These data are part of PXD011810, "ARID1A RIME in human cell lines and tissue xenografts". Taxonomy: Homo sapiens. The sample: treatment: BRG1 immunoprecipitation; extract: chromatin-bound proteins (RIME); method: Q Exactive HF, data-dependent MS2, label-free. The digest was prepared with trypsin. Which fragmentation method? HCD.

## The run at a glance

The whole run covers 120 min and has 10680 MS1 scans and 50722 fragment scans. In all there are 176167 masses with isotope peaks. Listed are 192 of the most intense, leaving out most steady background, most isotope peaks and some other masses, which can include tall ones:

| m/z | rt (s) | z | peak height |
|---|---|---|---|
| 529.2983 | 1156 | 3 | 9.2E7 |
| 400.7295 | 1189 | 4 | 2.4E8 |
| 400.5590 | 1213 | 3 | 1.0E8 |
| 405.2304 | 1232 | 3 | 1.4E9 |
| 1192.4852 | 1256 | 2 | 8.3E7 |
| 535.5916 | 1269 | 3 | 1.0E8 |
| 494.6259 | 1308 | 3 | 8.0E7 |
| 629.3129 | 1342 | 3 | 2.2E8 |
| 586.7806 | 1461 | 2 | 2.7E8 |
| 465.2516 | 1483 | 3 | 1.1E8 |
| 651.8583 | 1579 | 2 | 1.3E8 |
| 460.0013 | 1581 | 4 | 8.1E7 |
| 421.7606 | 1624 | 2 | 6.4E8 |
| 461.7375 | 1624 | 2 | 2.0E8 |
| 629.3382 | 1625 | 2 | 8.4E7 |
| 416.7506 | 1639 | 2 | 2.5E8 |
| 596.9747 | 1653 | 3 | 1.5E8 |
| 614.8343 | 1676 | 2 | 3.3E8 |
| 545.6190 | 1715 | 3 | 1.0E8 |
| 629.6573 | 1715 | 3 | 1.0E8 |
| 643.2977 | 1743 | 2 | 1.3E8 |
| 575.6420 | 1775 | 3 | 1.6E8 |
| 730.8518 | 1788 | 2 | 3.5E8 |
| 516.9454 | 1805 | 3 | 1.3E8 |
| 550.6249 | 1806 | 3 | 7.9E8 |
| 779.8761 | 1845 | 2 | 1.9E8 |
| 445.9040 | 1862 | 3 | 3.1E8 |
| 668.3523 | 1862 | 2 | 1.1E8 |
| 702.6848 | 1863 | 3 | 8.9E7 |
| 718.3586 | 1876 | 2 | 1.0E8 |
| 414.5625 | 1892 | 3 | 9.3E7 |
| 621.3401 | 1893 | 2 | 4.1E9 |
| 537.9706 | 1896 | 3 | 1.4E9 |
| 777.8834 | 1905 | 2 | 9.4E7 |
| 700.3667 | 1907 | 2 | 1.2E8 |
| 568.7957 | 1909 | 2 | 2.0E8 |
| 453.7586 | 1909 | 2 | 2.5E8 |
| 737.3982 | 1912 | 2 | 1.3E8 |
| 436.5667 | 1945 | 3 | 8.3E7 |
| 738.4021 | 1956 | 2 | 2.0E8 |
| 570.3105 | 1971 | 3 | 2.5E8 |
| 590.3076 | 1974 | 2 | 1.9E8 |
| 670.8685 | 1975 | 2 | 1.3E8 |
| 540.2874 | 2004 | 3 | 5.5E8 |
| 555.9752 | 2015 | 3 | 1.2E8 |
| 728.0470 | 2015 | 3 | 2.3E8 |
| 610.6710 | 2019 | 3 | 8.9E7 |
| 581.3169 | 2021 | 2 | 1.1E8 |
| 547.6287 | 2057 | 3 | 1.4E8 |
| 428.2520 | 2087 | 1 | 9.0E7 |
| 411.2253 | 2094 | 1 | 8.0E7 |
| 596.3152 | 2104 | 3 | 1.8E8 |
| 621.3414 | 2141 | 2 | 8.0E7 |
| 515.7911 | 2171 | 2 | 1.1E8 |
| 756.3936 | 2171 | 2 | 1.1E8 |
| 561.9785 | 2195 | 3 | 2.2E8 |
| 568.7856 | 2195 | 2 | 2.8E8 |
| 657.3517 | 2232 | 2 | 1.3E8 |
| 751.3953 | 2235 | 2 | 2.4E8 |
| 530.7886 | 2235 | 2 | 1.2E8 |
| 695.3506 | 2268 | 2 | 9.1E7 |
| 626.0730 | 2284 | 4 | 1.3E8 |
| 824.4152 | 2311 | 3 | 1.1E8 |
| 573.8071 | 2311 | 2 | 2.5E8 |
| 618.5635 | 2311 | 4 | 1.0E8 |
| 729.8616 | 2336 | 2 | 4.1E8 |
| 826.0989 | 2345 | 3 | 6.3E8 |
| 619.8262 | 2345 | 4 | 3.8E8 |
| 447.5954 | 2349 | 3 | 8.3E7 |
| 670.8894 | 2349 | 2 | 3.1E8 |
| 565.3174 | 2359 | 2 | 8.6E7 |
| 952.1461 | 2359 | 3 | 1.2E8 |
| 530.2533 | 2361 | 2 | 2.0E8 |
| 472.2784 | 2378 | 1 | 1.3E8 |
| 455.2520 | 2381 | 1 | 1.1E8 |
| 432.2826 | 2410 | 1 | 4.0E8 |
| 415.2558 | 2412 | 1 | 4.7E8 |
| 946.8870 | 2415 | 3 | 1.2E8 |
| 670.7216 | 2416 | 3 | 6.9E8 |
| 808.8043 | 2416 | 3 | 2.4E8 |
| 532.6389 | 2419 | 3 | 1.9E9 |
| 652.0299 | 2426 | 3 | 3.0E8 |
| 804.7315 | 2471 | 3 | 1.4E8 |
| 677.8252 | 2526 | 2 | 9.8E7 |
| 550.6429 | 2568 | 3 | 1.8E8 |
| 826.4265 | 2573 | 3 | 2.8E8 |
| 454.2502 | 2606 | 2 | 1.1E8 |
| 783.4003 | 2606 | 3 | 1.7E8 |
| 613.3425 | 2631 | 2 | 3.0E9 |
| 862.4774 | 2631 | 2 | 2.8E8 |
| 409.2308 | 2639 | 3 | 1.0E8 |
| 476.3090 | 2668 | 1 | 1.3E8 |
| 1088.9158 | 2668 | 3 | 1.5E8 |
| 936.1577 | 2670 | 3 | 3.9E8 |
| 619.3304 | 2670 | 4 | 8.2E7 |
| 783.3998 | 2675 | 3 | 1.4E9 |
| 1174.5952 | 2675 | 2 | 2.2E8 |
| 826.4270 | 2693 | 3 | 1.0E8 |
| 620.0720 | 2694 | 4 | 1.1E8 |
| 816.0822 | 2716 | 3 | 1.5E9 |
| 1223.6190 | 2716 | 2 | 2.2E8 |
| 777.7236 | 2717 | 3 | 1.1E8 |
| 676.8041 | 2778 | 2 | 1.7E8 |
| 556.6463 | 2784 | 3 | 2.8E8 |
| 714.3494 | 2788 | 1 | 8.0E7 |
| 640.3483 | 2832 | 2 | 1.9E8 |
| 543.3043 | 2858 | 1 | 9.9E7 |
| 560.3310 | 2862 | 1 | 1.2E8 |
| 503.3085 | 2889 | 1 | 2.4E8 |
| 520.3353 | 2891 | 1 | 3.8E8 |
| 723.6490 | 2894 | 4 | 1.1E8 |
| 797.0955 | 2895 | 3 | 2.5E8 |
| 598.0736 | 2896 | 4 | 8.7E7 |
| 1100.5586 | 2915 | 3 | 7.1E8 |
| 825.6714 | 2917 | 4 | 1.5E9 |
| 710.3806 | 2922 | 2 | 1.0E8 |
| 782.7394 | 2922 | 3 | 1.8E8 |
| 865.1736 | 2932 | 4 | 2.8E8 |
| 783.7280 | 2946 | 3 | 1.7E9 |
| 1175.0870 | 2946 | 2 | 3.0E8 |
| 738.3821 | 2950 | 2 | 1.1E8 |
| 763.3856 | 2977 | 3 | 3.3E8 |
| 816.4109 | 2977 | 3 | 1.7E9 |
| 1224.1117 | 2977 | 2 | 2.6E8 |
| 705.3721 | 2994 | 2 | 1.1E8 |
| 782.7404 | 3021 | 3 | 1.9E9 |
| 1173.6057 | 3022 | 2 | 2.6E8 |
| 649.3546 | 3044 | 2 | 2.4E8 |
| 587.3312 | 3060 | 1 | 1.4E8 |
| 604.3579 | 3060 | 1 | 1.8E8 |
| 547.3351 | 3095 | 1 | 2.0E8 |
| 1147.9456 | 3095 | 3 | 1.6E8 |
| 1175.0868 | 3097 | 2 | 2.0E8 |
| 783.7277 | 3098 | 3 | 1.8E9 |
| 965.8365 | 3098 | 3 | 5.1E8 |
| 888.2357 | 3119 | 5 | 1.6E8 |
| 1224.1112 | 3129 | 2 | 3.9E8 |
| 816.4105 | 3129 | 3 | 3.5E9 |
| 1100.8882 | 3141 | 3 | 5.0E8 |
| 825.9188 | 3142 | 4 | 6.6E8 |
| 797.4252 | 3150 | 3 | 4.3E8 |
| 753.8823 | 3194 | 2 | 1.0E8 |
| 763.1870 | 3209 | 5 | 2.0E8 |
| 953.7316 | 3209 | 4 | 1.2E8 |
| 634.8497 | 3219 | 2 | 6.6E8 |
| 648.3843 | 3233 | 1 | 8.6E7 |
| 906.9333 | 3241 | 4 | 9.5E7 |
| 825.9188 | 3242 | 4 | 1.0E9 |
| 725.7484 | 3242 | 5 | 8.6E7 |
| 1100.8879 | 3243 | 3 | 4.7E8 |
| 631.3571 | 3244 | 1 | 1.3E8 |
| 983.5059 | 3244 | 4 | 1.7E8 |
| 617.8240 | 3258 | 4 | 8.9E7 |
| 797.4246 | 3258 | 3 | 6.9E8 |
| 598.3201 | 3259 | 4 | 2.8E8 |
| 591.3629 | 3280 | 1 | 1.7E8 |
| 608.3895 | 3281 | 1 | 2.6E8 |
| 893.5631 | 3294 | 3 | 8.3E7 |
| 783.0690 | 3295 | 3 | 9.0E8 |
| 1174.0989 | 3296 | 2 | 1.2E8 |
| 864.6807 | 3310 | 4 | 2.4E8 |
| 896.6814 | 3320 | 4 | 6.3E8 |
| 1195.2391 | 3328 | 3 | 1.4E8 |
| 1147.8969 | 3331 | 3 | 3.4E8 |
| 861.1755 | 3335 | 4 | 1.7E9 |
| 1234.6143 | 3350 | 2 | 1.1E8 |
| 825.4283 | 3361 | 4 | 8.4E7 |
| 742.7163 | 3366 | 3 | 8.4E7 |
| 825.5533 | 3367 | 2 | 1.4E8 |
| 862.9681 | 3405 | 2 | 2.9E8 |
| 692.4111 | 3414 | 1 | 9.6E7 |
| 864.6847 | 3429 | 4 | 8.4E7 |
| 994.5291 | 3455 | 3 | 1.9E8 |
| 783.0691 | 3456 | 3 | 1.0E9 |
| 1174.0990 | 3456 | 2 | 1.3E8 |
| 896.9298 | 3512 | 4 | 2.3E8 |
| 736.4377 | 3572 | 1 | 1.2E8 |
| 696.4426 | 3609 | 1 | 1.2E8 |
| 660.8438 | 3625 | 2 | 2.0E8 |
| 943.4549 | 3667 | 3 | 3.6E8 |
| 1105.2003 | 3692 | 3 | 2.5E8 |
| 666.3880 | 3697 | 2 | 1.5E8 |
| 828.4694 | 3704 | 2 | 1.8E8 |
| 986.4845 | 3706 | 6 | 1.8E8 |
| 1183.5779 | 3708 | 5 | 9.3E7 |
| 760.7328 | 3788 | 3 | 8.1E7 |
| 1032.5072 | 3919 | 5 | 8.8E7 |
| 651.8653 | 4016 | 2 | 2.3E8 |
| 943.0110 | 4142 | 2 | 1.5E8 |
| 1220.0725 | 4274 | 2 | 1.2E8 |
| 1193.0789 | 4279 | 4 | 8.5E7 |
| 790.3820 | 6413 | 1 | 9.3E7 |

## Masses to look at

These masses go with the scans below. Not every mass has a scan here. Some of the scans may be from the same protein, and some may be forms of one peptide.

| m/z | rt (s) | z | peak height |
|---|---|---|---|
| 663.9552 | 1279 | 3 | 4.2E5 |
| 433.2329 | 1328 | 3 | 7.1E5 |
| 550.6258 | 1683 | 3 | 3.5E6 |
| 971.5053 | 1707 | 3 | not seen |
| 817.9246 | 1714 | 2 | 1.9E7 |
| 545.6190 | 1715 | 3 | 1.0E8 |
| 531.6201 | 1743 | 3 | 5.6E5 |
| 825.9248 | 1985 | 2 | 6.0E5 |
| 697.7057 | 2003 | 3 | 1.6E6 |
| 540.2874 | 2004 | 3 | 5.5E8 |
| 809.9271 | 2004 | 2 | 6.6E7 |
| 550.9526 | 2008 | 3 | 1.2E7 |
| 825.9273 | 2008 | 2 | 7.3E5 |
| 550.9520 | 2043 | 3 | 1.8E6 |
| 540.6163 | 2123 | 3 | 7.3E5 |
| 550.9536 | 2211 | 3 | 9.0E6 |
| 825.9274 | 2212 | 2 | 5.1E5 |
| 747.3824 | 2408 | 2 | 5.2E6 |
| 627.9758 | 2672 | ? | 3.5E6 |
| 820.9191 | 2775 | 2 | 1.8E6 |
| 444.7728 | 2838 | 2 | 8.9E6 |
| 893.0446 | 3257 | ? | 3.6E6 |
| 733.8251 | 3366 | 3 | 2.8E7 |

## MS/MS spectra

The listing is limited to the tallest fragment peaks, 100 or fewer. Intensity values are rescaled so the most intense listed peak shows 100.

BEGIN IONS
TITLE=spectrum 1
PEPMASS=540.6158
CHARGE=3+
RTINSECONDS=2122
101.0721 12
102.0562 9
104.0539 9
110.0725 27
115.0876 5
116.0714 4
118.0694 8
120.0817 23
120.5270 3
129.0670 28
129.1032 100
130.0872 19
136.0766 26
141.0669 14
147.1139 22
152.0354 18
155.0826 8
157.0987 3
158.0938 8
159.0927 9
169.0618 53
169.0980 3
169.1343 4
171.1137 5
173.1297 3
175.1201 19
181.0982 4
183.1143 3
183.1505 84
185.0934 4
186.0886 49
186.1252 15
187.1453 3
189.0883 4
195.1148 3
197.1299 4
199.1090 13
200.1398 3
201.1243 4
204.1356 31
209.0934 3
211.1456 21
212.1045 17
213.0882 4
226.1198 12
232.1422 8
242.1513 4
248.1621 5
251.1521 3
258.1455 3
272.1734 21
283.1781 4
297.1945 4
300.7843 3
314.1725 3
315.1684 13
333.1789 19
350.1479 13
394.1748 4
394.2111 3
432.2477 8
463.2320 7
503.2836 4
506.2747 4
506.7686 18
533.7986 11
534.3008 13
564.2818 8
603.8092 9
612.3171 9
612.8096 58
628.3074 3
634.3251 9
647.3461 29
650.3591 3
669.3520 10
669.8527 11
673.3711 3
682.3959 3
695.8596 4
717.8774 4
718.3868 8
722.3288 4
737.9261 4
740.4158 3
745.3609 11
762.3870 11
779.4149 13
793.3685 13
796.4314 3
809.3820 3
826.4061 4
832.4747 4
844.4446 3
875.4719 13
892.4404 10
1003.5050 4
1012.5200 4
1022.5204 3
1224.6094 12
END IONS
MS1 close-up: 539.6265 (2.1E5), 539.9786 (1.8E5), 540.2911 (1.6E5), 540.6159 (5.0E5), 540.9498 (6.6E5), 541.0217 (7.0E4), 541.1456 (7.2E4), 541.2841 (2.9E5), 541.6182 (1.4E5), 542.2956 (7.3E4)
Explained peaks: 101.0721: immonium Q, 104.0539: immonium M, 110.0725: immonium H, 129.1032: y1-H2O, 130.0872: y1-NH3, 147.1139: y1, 158.0938: a2, 169.0618: b2-NH3, 186.0886: b2, 186.1252: y2-H2O, 204.1356: y2, 315.1684: y3-H2O, 333.1789: y3, 350.1479: internal-PDH, 432.2477: y4, 463.2320: internal-LPDH, 503.2836: y5, 506.7686: y9^2, 564.2818: y10^2, 603.8092: y11-H2O^2, 612.8096: y11^2, 634.3251: y6, 669.3520: y12^2, 669.8527: y12^2 iso1, 673.3711: internal-PLPDHL, 717.8774: y13^2, 722.3288: internal-PDHLQM, 745.3609: b7, 762.3870: y7, 875.4719: y8, 1224.6094: y11
What it could be:
1) GQPLPDHLQMAVQ(+0.98)GK (0.99)
Source protein: SWI/SNF-related matrix-associated actin-dependent regulator of chromatin subfamily A member 4 (SMARCA4, P51532)

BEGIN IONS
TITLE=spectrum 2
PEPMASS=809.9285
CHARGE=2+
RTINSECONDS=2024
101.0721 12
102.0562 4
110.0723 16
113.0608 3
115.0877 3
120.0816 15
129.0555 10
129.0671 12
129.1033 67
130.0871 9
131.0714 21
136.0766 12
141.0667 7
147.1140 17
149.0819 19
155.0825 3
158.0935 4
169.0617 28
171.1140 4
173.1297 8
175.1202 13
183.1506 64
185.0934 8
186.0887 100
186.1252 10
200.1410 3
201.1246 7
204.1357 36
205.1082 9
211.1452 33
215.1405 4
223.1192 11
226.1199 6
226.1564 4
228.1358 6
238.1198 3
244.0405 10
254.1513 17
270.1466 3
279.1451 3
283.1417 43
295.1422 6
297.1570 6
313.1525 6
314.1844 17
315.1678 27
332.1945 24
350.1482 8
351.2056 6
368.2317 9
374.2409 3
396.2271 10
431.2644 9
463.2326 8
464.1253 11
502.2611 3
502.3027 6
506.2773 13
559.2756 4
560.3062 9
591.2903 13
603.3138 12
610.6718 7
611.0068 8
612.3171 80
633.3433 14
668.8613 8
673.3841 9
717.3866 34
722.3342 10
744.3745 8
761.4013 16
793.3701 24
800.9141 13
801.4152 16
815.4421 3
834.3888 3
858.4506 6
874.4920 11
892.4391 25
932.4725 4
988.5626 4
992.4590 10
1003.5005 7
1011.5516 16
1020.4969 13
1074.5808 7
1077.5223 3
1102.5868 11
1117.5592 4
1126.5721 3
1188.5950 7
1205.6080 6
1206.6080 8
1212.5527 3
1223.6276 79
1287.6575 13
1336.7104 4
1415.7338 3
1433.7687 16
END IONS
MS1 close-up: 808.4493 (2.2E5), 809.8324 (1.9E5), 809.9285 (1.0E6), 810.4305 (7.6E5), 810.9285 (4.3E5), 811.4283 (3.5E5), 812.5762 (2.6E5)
Against scan 1, this peptide measures about 0.98 Da lighter. Shared peaks include scan 1's b2, y1 and y2. Moved by the same mass: scan 1's y3 to 332.1945, y4 to 431.2644, y5 to 502.3027, y6 to 633.3433, y7 to 761.4013.
Explained peaks: 101.0721: immonium Q, 110.0723: immonium H, 129.1033: y1-H2O, 130.0871: y1-NH3, 147.1140: y1, 158.0935: a2, 169.0617: b2-NH3, 171.1140: internal-AV, 183.1506: internal-PL-CO, 186.0887: b2, 186.1252: y2-H2O, 200.1410: internal-VQ-CO, 204.1357: y2, 211.1452: internal-PL, 226.1199: internal-QP, 228.1358: internal-VQ, 283.1417: b3, 314.1844: y3-H2O, 315.1678: y3-NH3, 332.1945: y3, 350.1482: internal-PDH, 368.2317: a4, 396.2271: b4, 431.2644: y4, 463.2326: internal-LPDH, 502.3027: y5, 506.2773: y9^2, 559.2756: b10^2, 591.2903: internal-PDHLQ, 603.3138: y11-H2O^2, 612.3171: y11^2, 633.3433: y6, 668.8613: y12^2, 717.3866: y13^2, 722.3342: internal-PDHLQM, 744.3745: y7-NH3, 761.4013: y7, 800.9141: precursor-H2O^2, 801.4152: precursor-NH3^2, 858.4506: b8, 874.4920: y8, 1011.5516: y9, 1117.5592: b10, 1126.5721: y10, 1188.5950: b11, 1205.6080: y11-H2O, 1206.6080: y11-NH3, 1223.6276: y11, 1287.6575: b12, 1336.7104: y12, 1415.7338: b13, 1433.7687: y13
What it could be:
1) GQPLPDHLQMAVQGK (0.99)
Source protein: SWI/SNF-related matrix-associated actin-dependent regulator of chromatin subfamily A member 4 (SMARCA4, P51532)

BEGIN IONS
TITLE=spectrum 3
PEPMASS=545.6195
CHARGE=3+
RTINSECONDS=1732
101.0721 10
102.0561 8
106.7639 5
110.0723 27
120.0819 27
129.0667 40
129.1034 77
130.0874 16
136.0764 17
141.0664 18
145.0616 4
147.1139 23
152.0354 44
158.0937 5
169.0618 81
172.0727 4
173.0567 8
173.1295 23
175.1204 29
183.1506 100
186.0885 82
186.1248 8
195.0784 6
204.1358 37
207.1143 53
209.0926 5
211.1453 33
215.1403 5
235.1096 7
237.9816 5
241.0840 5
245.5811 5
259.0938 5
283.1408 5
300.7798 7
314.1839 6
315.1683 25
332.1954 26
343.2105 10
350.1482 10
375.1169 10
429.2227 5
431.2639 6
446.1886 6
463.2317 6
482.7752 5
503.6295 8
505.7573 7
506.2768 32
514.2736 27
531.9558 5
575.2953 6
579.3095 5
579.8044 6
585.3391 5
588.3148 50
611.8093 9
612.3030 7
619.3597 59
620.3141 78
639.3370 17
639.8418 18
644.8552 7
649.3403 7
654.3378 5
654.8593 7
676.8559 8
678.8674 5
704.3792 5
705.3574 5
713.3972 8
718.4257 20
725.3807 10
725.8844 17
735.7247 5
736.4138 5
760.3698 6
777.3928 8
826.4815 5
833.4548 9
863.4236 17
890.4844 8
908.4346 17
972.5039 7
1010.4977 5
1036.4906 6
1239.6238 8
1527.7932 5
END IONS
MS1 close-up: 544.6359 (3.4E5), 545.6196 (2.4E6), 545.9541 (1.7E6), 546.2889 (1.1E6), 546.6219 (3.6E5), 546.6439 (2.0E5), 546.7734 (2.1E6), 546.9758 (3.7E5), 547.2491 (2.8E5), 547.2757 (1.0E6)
Against scan 2, the neutral mass is about 15.99 Da heavier. Shared peaks include scan 2's b2, b3, y1, y2, y3 and y4. Shifted by that mass, divided by the ion's charge: scan 2's y6 to 649.3403, y7 to 777.3928, y8 to 890.4844, y9^2 to 514.2736, y11 to 1239.6238.
Explained peaks: 101.0721: immonium Q, 110.0723: immonium H, 129.1034: y1-H2O, 130.0874: y1-NH3, 147.1139: y1, 158.0937: a2, 169.0618: b2-NH3, 186.0885: b2, 186.1248: y2-H2O, 204.1358: y2, 283.1408: b3, 314.1839: y3-H2O, 315.1683: y3-NH3, 332.1954: y3, 350.1482: internal-PDH, 431.2639: y4, 463.2317: internal-LPDH, 505.7573: y9-NH3^2, 514.2736: y9^2, 585.3391: y6-CH4SO, 588.3148: y11-CH4SO^2, 611.8093: y11-NH3^2, 620.3141: y11^2, 644.8552: y12-CH4SO^2, 649.3403: y6, 676.8559: y12^2, 713.3972: y7-CH4SO, 725.3807: y13^2, 760.3698: y7-NH3, 777.3928: y7, 826.4815: y8-CH4SO, 890.4844: y8, 1239.6238: y11
What it could be:
1) GQPLPDHLQM(+15.99)AVQGK (0.99)
Source protein: SWI/SNF-related matrix-associated actin-dependent regulator of chromatin subfamily A member 4 (SMARCA4, P51532)

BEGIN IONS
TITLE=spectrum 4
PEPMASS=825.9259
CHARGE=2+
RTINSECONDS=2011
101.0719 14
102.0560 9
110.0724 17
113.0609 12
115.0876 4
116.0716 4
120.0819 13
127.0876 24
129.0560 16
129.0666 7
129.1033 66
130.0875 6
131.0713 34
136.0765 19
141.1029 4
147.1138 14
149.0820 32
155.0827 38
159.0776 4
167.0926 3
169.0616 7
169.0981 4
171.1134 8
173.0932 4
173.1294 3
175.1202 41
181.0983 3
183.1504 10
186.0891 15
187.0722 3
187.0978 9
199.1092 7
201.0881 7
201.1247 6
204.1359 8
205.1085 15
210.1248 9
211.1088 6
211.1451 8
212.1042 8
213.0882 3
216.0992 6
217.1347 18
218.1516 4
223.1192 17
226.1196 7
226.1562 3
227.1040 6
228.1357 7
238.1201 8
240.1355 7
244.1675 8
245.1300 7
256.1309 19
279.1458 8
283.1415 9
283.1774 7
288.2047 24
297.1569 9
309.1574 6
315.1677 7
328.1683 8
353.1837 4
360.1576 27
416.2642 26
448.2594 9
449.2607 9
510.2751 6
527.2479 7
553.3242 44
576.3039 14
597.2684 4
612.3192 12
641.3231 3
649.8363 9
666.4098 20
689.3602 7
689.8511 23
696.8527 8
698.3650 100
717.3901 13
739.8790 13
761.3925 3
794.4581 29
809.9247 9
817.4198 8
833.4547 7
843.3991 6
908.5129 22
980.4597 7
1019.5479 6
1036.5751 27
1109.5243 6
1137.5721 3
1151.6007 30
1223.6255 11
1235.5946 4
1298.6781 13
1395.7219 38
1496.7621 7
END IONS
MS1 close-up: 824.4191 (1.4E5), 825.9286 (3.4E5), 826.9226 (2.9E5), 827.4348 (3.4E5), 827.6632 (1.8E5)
Explained peaks: 101.0719: immonium Q, 110.0724: immonium H, 120.0819: immonium F, 127.0876: a2, 155.0827: b2, 171.1134: internal-PT-CO, 175.1202: y1, 181.0983: internal-PT-H2O, 199.1092: internal-PT, 217.1347: internal-PF-CO, 228.1357: a3, 238.1201: b3-H2O, 245.1300: internal-PF, 256.1309: b3, 288.2047: y2, 353.1837: b4, 360.1576: internal-PFN(+0.98), 416.2642: y3, 510.2751: y8-NH3^2, 553.3242: y4, 576.3039: y9^2, 597.2684: b6-H2O, 641.3231: y10-NH3^2, 649.8363: y10^2, 666.4098: y5, 689.8511: y11-NH3^2, 698.3650: y11^2, 739.8790: y12-H2O^2, 817.4198: precursor-NH3^2, 908.5129: y7, 1019.5479: y8-NH3, 1036.5751: y8, 1151.6007: y9, 1235.5946: b11, 1298.6781: y10, 1395.7219: y11, 1496.7621: y12
What it could be:
1) GPTPFN(+0.98)QNQLHQLR (0.99)
Source protein: SWI/SNF-related matrix-associated actin-dependent regulator of chromatin subfamily A member 4 (SMARCA4, P51532)

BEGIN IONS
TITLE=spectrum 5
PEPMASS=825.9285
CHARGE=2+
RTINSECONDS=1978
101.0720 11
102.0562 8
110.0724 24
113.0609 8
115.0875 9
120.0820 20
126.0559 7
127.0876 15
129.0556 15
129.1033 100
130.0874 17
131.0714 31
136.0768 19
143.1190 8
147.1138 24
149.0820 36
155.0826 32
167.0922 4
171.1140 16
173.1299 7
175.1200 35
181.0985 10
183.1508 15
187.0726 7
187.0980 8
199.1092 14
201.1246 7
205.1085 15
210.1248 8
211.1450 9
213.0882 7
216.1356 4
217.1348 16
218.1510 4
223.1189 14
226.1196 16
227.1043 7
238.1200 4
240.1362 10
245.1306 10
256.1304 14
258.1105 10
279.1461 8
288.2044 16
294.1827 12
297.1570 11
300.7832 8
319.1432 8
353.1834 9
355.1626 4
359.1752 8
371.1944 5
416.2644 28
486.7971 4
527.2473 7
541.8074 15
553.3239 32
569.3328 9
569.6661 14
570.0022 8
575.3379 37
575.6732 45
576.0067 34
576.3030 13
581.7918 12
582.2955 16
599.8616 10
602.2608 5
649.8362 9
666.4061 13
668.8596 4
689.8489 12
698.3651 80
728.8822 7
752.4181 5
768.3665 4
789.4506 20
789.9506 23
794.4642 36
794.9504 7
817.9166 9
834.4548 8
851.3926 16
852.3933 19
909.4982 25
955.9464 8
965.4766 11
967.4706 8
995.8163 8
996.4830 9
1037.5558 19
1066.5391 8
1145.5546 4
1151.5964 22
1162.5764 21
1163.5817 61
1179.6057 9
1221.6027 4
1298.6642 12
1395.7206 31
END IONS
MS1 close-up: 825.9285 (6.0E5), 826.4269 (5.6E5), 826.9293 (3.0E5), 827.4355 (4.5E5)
The same precursor as scan 4. A modification may sit on another residue here, which would move the fragments between the two sites. The peaks in common include scan 4's y4, y5, y9, y9^2, y10, y10^2, y11 and y11^2.
Explained peaks: 101.0720: immonium Q, 110.0724: immonium H, 120.0820: immonium F, 127.0876: a2, 155.0826: b2, 175.1200: y1, 238.1200: b3-H2O, 256.1304: b3, 288.2044: y2, 353.1834: b4, 359.1752: internal-PFN, 416.2644: y3, 553.3239: y4, 576.3030: y9^2, 602.2608: internal-PFNQN(+0.98), 649.8362: y10^2, 666.4061: y5, 689.8489: y11-NH3^2, 698.3651: y11^2, 794.4642: y6, 909.4982: y7, 1037.5558: y8, 1151.5964: y9, 1298.6642: y10, 1395.7206: y11
What it could be:
1) GPTPFNQN(+0.98)QLHQLR (0.98)
Source protein: SWI/SNF-related matrix-associated actin-dependent regulator of chromatin subfamily A member 4 (SMARCA4, P51532)

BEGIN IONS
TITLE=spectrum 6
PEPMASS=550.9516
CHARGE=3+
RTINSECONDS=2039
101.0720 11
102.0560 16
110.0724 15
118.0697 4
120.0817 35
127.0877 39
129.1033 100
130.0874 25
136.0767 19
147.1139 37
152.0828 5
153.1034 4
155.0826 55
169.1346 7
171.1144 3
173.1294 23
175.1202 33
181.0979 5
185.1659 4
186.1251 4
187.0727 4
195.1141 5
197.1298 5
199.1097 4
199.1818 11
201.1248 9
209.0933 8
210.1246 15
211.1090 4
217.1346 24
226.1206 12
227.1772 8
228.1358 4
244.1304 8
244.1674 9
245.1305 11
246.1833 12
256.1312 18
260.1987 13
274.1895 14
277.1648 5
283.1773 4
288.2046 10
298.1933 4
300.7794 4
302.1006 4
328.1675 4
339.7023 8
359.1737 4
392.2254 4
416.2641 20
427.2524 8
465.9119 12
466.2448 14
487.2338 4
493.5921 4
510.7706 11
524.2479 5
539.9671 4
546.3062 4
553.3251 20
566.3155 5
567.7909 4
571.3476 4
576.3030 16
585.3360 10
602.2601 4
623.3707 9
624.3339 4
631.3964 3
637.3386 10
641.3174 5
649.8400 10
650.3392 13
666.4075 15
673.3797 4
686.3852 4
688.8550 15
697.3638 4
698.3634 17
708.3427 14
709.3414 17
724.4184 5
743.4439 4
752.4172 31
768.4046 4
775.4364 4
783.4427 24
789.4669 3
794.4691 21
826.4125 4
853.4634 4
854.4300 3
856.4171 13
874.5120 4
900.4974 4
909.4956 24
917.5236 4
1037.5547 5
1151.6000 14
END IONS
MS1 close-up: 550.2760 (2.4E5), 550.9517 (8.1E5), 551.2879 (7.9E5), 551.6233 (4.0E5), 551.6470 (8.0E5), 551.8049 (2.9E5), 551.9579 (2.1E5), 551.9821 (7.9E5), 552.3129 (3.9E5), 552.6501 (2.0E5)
Same neutral mass as scan 4, at another charge and at about the same time. A modification may sit on another residue here, which would move the fragments between the two sites. Recurring here: scan 4's y2, y3, y4, y5, y9, y9^2, y10^2 and y11^2.
Explained peaks: 101.0720: immonium Q, 110.0724: immonium H, 120.0817: immonium F, 127.0877: a2, 155.0826: b2, 175.1202: y1, 228.1358: a3, 256.1312: b3, 277.1648: y4^2, 288.2046: y2, 359.1737: internal-PFN, 416.2641: y3, 465.9119: y11^3, 466.2448: y11^3 iso1, 487.2338: internal-PFNQ, 510.7706: y8-NH3^2, 553.3251: y4, 567.7909: y9-NH3^2, 576.3030: y9^2, 602.2601: internal-PFNQN(+0.98), 649.8400: y10^2, 650.3392: y10^2 iso1, 666.4075: y5, 698.3634: y11^2, 794.4691: y6, 909.4956: y7, 1037.5547: y8, 1151.6000: y9
What it could be:
1) GPTPFNQN(+0.98)QLHQLR (0.98)
Source protein: SWI/SNF-related matrix-associated actin-dependent regulator of chromatin subfamily A member 4 (SMARCA4, P51532)

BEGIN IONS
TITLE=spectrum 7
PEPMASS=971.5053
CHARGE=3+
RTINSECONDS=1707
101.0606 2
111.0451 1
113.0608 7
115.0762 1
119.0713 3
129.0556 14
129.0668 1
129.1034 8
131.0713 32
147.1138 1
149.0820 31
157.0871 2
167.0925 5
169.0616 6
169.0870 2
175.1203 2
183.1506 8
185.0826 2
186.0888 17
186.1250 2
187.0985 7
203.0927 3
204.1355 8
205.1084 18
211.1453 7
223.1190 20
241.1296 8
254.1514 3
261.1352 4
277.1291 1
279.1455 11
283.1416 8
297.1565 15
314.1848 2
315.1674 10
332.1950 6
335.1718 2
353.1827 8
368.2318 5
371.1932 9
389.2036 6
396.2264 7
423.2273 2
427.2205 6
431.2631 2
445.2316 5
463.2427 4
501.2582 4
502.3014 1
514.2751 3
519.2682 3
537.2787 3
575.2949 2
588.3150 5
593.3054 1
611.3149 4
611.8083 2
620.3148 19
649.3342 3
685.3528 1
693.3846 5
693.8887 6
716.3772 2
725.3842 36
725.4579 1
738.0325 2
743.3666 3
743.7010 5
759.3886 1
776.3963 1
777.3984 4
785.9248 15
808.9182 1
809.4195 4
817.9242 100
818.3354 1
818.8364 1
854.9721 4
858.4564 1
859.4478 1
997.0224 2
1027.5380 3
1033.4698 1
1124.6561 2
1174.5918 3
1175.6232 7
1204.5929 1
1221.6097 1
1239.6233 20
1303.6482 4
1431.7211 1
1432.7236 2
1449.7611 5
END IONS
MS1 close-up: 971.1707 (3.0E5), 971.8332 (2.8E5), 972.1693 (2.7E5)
Explained peaks: 129.1034: y1-H2O, 147.1138: y1, 186.1250: y2-H2O, 204.1355: y2, 283.1416: internal-GQP, 314.1848: y3-H2O, 315.1674: y3-NH3, 332.1950: y3, 389.2036: y7^2, 396.2264: internal-GQPL, 423.2273: internal-PLPD, 431.2631: y4, 502.3014: y5, 514.2751: y9^2, 588.3150: y11-CH4SO^2, 611.3149: y11-H2O^2, 620.3148: y11^2, 649.3342: y6, 693.3846: y13-CH4SO^2, 693.8887: y13-CH4SO^2 iso1, 716.3772: y13-H2O^2, 725.3842: y13^2, 777.3984: y7, 785.9248: y15-CH4SO^2, 808.9182: y15-H2O^2, 817.9242: y15^2, 1027.5380: y9, 1175.6232: y11-CH4SO, 1221.6097: y11-H2O, 1239.6233: y11, 1432.7236: y13-NH3, 1449.7611: y13
What it could be:
1) AQ(+0.98)IMAYKMLARGQPLPDHLQM(+15.99)AVQGK (0.40)
2) AQIMAYKMLARGQ(+0.98)PLPDHLQM(+15.99)AVQGK (0.30)
3) AQIMAYKMLARGQPLPDHLQM(+15.99)AVQGK with an M+1 precursor (0.20)
Deamidation and a 13C precursor both add about 1 Da.
Source protein: SWI/SNF-related matrix-associated actin-dependent regulator of chromatin subfamily A member 4 (SMARCA4, P51532)

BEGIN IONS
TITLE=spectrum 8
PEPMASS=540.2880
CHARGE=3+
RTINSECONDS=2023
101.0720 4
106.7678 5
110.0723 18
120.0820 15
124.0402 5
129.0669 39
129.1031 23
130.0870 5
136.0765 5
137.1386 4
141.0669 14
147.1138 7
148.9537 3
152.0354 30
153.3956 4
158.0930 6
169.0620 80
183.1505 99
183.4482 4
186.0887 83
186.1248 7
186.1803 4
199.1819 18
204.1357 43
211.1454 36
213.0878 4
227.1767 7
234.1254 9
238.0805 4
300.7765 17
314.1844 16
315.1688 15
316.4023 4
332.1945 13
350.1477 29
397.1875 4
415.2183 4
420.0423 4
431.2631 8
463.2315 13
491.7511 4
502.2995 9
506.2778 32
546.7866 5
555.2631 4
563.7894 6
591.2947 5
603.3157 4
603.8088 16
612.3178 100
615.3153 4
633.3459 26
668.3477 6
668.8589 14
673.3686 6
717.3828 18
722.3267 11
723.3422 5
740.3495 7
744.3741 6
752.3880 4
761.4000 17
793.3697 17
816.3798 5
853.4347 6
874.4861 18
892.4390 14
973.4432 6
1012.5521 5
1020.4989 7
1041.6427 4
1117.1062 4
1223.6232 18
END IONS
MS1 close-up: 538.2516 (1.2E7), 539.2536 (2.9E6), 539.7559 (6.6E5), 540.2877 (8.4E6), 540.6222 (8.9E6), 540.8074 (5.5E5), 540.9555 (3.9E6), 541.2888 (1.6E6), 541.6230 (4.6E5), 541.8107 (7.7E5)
Same neutral mass as scan 2, in a different charge state and at about the same time. Recurring here: that scan's y6, y7, y8, y9^2, y11, y11^2, y12^2 and y13^2.
Explained peaks: 101.0720: immonium Q, 110.0723: immonium H, 129.1031: y1-H2O, 130.0870: y1-NH3, 147.1138: y1, 158.0930: a2, 169.0620: b2-NH3, 183.1505: internal-PL-CO, 186.0887: b2, 186.1248: y2-H2O, 204.1357: y2, 211.1454: internal-PL, 213.0878: internal-PD, 314.1844: y3-H2O, 315.1688: y3-NH3, 332.1945: y3, 350.1477: internal-PDH, 431.2631: y4, 463.2315: internal-LPDH, 502.2995: y5, 506.2778: y9^2, 563.7894: y10^2, 591.2947: internal-PDHLQ, 603.3157: y11-H2O^2, 603.8088: y11-NH3^2, 612.3178: y11^2, 633.3459: y6, 668.8589: y12^2, 673.3686: internal-PLPDHL, 717.3828: y13^2, 744.3741: y7-NH3, 761.4000: y7, 874.4861: y8, 1223.6232: y11
What it could be:
1) GQPLPDHLQMAVQGK (0.99)
Source protein: SWI/SNF-related matrix-associated actin-dependent regulator of chromatin subfamily A member 4 (SMARCA4, P51532)

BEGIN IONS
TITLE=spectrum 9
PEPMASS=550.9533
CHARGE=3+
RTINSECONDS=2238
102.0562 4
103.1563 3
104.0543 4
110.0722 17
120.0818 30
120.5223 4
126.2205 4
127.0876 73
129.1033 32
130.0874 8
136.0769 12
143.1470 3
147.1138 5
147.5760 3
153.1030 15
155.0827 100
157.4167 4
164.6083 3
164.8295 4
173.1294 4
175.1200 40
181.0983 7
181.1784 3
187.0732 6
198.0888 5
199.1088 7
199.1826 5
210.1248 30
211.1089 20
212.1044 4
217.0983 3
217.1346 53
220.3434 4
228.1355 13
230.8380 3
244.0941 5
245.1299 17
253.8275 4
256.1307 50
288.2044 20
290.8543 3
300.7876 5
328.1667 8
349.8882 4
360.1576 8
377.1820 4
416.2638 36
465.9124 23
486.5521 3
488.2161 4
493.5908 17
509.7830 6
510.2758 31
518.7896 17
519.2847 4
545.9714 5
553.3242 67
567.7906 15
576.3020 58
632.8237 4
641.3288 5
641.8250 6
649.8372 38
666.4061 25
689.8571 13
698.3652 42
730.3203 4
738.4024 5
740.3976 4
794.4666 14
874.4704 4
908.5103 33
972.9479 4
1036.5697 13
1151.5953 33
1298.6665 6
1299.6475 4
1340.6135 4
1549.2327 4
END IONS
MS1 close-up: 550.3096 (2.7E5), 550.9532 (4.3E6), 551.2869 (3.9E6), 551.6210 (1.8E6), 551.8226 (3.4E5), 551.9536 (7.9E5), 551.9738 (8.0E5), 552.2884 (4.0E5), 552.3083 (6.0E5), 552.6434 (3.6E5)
The same neutral mass as scan 4, at another charge, but 4 min later. The peaks in common include that scan's y5, y7, y8, y9, y9^2, y10, y10^2 and y11^2.
Explained peaks: 110.0722: immonium H, 120.0818: immonium F, 127.0876: a2, 155.0827: b2, 175.1200: y1, 181.0983: internal-PT-H2O, 199.1088: internal-PT, 217.1346: internal-PF-CO, 228.1355: a3, 244.0941: internal-N(+0.98)Q, 245.1299: internal-PF, 256.1307: b3, 288.2044: y2, 360.1576: internal-PFN(+0.98), 416.2638: y3, 465.9124: y11^3, 488.2161: internal-PFN(+0.98)Q, 510.2758: y8-NH3^2, 518.7896: y8^2, 553.3242: y4, 567.7906: y9-NH3^2, 576.3020: y9^2, 641.3288: y10-NH3^2, 641.8250: y10-NH3^2 iso1, 649.8372: y10^2, 666.4061: y5, 689.8571: y11-NH3^2, 698.3652: y11^2, 730.3203: internal-PFN(+0.98)QNQ, 794.4666: y6, 908.5103: y7, 1036.5697: y8, 1151.5953: y9, 1298.6665: y10
What it could be:
1) GPTPFN(+0.98)QNQLHQLR (0.99)
Source protein: SWI/SNF-related matrix-associated actin-dependent regulator of chromatin subfamily A member 4 (SMARCA4, P51532)

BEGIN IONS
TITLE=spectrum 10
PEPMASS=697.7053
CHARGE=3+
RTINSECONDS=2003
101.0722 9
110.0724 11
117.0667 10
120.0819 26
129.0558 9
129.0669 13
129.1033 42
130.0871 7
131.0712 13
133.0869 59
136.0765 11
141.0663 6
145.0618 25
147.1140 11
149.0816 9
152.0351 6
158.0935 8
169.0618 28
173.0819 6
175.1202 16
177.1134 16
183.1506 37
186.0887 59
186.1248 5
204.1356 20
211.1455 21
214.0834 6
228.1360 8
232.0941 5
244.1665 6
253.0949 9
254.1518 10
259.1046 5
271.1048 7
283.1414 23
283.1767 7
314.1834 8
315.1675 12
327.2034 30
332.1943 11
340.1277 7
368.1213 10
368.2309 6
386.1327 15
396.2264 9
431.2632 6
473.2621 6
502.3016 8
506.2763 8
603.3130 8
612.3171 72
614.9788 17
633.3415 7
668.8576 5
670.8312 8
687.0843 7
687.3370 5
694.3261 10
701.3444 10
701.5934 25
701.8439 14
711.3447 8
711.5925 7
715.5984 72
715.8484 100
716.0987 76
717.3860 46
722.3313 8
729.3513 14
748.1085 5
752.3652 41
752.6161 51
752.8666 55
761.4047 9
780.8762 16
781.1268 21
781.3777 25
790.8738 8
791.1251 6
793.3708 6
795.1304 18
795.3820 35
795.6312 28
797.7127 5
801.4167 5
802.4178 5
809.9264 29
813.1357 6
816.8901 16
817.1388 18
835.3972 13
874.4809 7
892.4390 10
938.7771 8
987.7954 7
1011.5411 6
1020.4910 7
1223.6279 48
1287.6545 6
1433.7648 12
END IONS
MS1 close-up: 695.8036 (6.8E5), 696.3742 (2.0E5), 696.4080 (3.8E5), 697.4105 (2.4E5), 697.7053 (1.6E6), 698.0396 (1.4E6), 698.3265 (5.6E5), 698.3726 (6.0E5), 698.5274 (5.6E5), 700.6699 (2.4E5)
Explained peaks: 101.0722: immonium Q, 110.0724: immonium H, 129.1033: y1-H2O, 130.0871: y1-NH3, 147.1140: y1, 186.1248: y2-H2O, 204.1356: y2, 314.1834: y3-H2O, 315.1675: y3-NH3, 332.1943: y3, 431.2632: y4, 502.3016: y5, 506.2763: y9^2, 603.3130: y11-H2O^2, 612.3171: y11^2, 633.3415: y6, 668.8576: y12^2, 717.3860: y13^2, 761.4047: y7, 801.4167: y15-NH3^2, 809.9264: y15^2, 874.4809: y8, 1011.5411: y9, 1223.6279: y11, 1433.7648: y13
What it could be:
1) MLARGQPLPDHLQMAVQGK with an M+1 precursor (0.90)
2) MLARGQ(+0.98)PLPDHLQMAVQGK (0.05)
Deamidation and a 13C precursor both add about 1 Da.
Source protein: SWI/SNF-related matrix-associated actin-dependent regulator of chromatin subfamily A member 4 (SMARCA4, P51532)

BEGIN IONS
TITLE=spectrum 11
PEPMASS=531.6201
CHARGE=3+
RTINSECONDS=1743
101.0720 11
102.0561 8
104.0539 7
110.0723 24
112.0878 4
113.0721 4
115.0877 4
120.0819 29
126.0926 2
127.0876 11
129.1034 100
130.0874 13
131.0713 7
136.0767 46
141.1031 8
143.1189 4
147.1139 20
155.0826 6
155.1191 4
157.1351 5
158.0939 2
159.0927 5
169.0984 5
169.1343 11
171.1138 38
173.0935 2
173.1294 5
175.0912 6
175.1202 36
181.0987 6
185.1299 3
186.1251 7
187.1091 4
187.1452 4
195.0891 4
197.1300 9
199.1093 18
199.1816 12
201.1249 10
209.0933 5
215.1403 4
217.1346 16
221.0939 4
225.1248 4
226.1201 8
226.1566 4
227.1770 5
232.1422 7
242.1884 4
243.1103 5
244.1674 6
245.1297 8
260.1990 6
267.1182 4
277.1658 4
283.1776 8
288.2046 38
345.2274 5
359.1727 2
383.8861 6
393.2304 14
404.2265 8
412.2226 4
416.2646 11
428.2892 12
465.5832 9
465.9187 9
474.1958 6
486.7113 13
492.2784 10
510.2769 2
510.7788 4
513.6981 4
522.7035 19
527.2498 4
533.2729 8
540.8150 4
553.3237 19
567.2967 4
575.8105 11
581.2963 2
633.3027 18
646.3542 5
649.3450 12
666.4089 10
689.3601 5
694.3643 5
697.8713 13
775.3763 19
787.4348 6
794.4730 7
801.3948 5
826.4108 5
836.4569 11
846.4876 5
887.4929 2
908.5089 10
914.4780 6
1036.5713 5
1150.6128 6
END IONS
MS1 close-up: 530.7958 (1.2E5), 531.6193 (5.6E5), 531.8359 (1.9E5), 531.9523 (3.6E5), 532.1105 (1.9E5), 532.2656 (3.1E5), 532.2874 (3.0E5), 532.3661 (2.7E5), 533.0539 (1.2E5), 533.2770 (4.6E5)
Relative to scan 6, this peptide measures about 57.99 Da lighter. Recurring here: that scan's y1, y2, y3, y4, y4^2, y5 and y6.
Explained peaks: 101.0720: immonium Q, 110.0723: immonium H, 112.0878: immonium R-NH3, 120.0819: immonium F, 158.0939: y1-NH3, 171.1138: a2, 175.1202: y1, 181.0987: b2-H2O, 199.1093: b2, 277.1658: y4^2, 288.2046: y2, 359.1727: internal-PFN, 416.2646: y3, 465.5832: y11^3, 465.9187: y11^3 iso1, 510.2769: y8-NH3^2, 553.3237: y4, 567.2967: y9-NH3^2, 575.8105: y9^2, 649.3450: y10^2, 666.4089: y5, 689.3601: y11-NH3^2, 697.8713: y11^2, 794.4730: y6, 908.5089: y7, 1036.5713: y8, 1150.6128: y9
What it could be:
1) PTPFNQNQLHQLR (0.99)
Source protein: SWI/SNF-related matrix-associated actin-dependent regulator of chromatin subfamily A member 4 (SMARCA4, P51532)

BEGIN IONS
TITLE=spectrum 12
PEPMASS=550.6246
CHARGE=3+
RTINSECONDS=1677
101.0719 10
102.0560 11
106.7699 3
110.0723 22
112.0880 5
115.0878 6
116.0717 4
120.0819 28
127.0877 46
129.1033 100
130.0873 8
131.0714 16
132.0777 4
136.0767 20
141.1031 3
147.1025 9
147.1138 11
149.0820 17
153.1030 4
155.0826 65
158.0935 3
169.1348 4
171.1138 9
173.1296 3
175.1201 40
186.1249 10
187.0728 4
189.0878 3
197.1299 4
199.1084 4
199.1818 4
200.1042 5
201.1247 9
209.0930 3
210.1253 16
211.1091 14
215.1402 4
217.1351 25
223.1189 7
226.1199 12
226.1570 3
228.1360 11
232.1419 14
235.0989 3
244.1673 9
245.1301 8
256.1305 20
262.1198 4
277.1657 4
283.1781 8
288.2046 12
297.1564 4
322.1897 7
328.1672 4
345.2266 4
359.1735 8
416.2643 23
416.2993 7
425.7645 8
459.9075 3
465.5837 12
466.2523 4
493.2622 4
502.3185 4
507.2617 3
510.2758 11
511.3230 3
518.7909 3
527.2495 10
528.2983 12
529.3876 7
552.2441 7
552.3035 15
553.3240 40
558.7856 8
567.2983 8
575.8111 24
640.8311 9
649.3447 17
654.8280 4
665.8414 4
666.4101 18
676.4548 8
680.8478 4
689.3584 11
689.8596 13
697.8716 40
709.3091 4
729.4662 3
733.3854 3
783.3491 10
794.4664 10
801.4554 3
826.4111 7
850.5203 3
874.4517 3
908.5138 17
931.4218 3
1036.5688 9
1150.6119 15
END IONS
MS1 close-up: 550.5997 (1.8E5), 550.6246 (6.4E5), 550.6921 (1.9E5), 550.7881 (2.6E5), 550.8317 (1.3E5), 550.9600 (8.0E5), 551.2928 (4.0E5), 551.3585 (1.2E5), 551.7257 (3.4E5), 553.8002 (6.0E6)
Compared with scan 6, this peptide measures about 0.98 Da lighter. Shared peaks include scan 6's b3, y1, y2, y3, y4, y4^2, y5 and y6. Shifted by that mass, divided by the ion's charge: scan 6's y7 to 908.5138, y8 to 1036.5688, y9 to 1150.6119, y9^2 to 575.8111, y10^2 to 649.3447.
Explained peaks: 101.0719: immonium Q, 110.0723: immonium H, 112.0880: immonium R-NH3, 120.0819: immonium F, 127.0877: a2, 155.0826: b2, 158.0935: y1-NH3, 171.1138: internal-PT-CO, 175.1201: y1, 199.1084: internal-PT, 217.1351: internal-PF-CO, 228.1360: a3, 245.1301: internal-PF, 256.1305: b3, 262.1198: internal-FN, 277.1657: y4^2, 288.2046: y2, 359.1735: internal-PFN, 416.2643: y3, 465.5837: y11^3, 510.2758: y8-NH3^2, 518.7909: y8^2, 553.3240: y4, 567.2983: y9-NH3^2, 575.8111: y9^2, 640.8311: y10-NH3^2, 649.3447: y10^2, 666.4101: y5, 689.3584: y11-NH3^2, 689.8596: y11-NH3^2 iso1, 697.8716: y11^2, 794.4664: y6, 908.5138: y7, 1036.5688: y8, 1150.6119: y9
What it could be:
1) GPTPFNQNQLHQLR (0.99)
Source protein: SWI/SNF-related matrix-associated actin-dependent regulator of chromatin subfamily A member 4 (SMARCA4, P51532)

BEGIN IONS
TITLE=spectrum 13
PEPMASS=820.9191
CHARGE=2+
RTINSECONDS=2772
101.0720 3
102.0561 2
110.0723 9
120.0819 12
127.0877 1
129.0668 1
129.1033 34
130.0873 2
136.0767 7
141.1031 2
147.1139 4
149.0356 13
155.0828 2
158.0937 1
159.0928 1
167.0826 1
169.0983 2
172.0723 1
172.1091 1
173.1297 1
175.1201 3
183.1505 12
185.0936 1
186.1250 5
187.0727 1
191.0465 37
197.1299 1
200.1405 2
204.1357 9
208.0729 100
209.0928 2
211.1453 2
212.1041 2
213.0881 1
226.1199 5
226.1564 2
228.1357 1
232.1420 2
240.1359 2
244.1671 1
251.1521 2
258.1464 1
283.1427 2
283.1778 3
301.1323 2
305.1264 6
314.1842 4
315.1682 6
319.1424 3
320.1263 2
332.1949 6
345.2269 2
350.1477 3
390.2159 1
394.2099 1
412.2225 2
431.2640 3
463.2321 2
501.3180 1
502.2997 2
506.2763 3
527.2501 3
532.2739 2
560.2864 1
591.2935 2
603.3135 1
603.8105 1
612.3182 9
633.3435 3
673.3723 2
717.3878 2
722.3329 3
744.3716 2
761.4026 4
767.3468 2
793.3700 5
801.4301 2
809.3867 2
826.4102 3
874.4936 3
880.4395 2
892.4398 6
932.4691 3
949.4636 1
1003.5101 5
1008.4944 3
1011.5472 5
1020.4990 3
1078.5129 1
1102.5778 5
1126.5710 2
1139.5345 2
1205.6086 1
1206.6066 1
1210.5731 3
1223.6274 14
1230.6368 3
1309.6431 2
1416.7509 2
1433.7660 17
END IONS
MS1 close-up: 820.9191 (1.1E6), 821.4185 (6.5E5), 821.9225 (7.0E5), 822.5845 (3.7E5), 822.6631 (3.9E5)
Explained peaks: no ion series assigned
What it could be: unassigned

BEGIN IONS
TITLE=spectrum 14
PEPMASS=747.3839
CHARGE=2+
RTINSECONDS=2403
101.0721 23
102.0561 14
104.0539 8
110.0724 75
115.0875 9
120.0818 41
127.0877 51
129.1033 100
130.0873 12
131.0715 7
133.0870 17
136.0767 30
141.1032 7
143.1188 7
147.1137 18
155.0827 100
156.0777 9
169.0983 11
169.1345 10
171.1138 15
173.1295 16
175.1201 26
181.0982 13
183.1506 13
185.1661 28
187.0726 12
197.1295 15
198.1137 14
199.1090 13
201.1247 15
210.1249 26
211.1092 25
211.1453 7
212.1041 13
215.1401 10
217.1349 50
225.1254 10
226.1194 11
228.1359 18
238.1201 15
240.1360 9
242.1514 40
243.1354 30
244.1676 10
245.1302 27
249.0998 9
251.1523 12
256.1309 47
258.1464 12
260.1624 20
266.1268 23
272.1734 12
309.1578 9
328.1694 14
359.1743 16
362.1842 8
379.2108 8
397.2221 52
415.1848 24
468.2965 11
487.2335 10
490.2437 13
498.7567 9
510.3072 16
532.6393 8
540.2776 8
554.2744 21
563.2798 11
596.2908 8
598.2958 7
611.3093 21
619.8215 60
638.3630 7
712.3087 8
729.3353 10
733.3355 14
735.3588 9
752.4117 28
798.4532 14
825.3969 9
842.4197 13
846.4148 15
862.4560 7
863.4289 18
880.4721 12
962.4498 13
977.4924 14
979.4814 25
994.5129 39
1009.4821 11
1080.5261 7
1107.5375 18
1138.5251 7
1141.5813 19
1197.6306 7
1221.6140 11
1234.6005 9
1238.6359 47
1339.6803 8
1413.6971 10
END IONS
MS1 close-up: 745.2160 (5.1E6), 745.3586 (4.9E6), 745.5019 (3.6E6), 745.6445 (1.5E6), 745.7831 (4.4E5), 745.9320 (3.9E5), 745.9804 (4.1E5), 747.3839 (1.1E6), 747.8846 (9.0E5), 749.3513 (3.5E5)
Against scan 12, this peptide measures about 156.10 Da lighter. The peaks in common include that scan's b2 and b3. Moved by the same mass: that scan's y3 to 260.1624 (y2 here), y4 to 397.2221 (y3 here), y5 to 510.3072 (y4 here), y6 to 638.3630 (y5 here), y7 to 752.4117 (y6 here).
Explained peaks: 101.0721: immonium Q, 110.0724: immonium H, 120.0818: immonium F, 127.0877: a2, 155.0827: b2, 171.1138: internal-PT-CO, 181.0982: internal-PT-H2O, 199.1090: internal-PT, 217.1349: internal-PF-CO, 228.1359: a3, 238.1201: b3-H2O, 242.1514: y2-H2O, 243.1354: y2-NH3, 245.1302: internal-PF, 251.1523: internal-LH, 256.1309: b3, 260.1624: y2, 266.1268: internal-HQ, 359.1743: internal-PFN, 379.2108: y3-H2O, 397.2221: y3, 487.2335: internal-PFNQ, 510.3072: y4, 596.2908: b6-H2O, 611.3093: y10-NH3^2, 619.8215: y10^2, 638.3630: y5, 729.3353: internal-PFNQNQ, 752.4117: y6, 880.4721: y7, 977.4924: y8-NH3, 994.5129: y8, 1080.5261: b10-NH3, 1141.5813: y9, 1221.6140: y10-NH3, 1234.6005: b11, 1238.6359: y10, 1339.6803: y11
What it could be:
1) GPTPFNQNQLHQL (0.99)
Source protein: SWI/SNF-related matrix-associated actin-dependent regulator of chromatin subfamily A member 4 (SMARCA4, P51532)

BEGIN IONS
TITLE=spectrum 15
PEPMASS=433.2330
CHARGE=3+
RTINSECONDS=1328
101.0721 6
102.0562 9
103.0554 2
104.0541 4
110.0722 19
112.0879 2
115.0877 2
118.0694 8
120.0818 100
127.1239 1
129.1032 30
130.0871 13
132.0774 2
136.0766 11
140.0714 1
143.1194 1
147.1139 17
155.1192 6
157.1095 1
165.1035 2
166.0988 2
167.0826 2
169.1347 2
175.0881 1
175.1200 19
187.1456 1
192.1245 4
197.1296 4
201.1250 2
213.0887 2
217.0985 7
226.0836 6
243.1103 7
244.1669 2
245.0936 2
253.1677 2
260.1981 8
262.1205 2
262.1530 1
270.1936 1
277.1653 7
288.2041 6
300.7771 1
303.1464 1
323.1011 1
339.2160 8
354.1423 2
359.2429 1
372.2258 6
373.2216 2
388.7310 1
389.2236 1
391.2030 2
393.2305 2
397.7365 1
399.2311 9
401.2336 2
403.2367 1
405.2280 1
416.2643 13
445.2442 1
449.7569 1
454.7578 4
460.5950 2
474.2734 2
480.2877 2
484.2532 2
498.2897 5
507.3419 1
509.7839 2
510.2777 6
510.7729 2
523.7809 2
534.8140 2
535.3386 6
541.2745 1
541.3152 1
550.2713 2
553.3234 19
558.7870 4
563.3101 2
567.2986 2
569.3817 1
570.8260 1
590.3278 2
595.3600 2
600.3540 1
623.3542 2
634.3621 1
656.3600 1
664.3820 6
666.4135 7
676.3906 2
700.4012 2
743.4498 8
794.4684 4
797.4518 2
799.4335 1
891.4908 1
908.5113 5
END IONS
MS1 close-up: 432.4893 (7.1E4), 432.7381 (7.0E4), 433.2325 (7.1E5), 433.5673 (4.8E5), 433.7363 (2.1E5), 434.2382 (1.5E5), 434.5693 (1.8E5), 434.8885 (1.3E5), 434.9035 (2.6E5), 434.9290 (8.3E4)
Compared with scan 11, the neutral mass is about 295.16 Da lighter. Shared peaks include that scan's y1, y2, y3, y4, y4^2, y5, y6 and y7.
Explained peaks: 101.0721: immonium Q, 110.0722: immonium H, 112.0879: immonium R-NH3, 120.0818: immonium F, 157.1095: y1-H2O, 175.1200: y1, 243.1103: internal-NQ, 245.0936: b2-NH3, 262.1205: b2, 270.1936: y2-H2O, 277.1653: y4^2, 288.2041: y2, 389.2236: y6-NH3^2, 397.7365: y6^2, 416.2643: y3, 454.7578: y7^2, 484.2532: internal-QNQL, 510.2777: y8-NH3^2, 553.3234: y4, 567.2986: y9-NH3^2, 666.4135: y5, 794.4684: y6, 891.4908: y7-NH3, 908.5113: y7
What it could be:
1) FNQNQLHQLR (0.99)
Source protein: SWI/SNF-related matrix-associated actin-dependent regulator of chromatin subfamily A member 4 (SMARCA4, P51532)

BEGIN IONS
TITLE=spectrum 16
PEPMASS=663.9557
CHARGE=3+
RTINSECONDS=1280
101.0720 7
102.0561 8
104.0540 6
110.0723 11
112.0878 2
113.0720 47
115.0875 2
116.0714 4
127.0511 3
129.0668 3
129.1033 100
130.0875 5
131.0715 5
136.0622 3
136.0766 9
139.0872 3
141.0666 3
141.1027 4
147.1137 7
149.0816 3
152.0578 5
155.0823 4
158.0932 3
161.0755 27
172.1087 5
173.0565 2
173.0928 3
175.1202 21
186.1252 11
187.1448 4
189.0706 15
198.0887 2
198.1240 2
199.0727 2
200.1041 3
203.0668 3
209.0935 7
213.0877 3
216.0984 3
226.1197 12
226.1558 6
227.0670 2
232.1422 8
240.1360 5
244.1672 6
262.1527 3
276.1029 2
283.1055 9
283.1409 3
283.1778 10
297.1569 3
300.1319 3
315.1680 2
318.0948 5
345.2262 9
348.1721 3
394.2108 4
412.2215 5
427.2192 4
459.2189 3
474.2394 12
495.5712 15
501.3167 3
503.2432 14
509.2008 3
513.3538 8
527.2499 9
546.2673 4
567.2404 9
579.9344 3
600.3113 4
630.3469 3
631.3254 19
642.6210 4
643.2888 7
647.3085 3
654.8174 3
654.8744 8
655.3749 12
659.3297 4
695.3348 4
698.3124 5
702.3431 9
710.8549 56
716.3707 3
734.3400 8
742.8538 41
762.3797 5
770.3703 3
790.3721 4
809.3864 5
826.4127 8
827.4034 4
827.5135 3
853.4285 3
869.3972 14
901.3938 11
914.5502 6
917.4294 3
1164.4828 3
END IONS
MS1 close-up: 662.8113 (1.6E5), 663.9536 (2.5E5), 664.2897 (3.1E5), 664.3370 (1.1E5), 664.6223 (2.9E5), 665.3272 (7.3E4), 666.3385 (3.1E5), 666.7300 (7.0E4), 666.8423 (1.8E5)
Explained peaks: 101.0720: immonium Q, 104.0540: immonium M, 112.0878: immonium R-NH3, 136.0766: immonium Y, 158.0932: y1-NH3, 161.0755: a2, 175.1202: y1, 189.0706: b2, 276.1029: b3, 318.0948: internal-SDD, 348.1721: y6^2, 503.2432: y5-CH4SO, 567.2404: y5, 642.6210: precursor-CH4SO^3, 659.3297: internal-PRYNQ, 695.3348: y6, 710.8549: y12-CH4SO^2, 734.3400: y12-NH3^2, 742.8538: y12^2, 762.3797: y7-CH4SO, 790.3721: internal-PRYNQM, 869.3972: y15-CH4SO^2, 901.3938: y15^2, 1164.4828: b10
What it could be:
1) GMSDDPRYNQMKGM(+15.99)GMR (0.65)
2) GMSDDPRYNQMKGMGM(+15.99)R (0.25)
Too few site-determining ions to place the modification firmly.
Source protein: SWI/SNF-related matrix-associated actin-dependent regulator of chromatin subfamily A member 4 (SMARCA4, P51532)

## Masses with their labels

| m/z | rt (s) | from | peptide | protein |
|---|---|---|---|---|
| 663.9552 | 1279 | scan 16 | GMSDDPRYNQMKGM(+15.99)GMR (site uncertain) | SMARCA4 |
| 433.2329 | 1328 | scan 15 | FNQNQLHQLR | SMARCA4 |
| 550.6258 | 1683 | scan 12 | GPTPFNQNQLHQLR | SMARCA4 |
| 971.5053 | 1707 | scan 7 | AQ(+0.98)IMAYKMLARGQPLPDHLQM(+15.99)AVQGK (uncertain) | SMARCA4 |
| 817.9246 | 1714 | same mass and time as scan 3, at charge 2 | GQPLPDHLQM(+15.99)AVQGK | SMARCA4 |
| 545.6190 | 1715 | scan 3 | GQPLPDHLQM(+15.99)AVQGK | SMARCA4 |
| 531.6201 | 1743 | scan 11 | PTPFNQNQLHQLR | SMARCA4 |
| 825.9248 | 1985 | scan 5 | GPTPFNQN(+0.98)QLHQLR | SMARCA4 |
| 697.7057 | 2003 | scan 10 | MLARGQPLPDHLQMAVQGK with an M+1 precursor | SMARCA4 |
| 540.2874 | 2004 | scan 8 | GQPLPDHLQMAVQGK | SMARCA4 |
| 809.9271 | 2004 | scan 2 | GQPLPDHLQMAVQGK | SMARCA4 |
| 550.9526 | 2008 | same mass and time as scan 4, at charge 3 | GPTPFN(+0.98)QNQLHQLR | SMARCA4 |
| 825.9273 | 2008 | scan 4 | GPTPFN(+0.98)QNQLHQLR | SMARCA4 |
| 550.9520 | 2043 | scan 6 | GPTPFNQN(+0.98)QLHQLR | SMARCA4 |
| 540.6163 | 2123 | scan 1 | GQPLPDHLQMAVQ(+0.98)GK | SMARCA4 |
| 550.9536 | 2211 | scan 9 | GPTPFN(+0.98)QNQLHQLR | SMARCA4 |
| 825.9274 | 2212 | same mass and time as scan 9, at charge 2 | GPTPFN(+0.98)QNQLHQLR | SMARCA4 |
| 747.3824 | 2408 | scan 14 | GPTPFNQNQLHQL | SMARCA4 |
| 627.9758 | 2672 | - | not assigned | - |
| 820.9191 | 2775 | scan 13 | not assigned | - |
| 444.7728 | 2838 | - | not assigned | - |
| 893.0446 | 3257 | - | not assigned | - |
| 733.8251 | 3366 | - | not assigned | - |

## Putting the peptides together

- Scans 1, 2, 3, 4, 5, 6, 7, 8, 9, 10, 11, 12, 14, 15 and 16: 8 peptides of SWI/SNF-related matrix-associated actin-dependent regulator of chromatin subfamily A member 4 (SMARCA4, P51532). These scans cover residues 83-99 and 168-207 of its 1647 residues.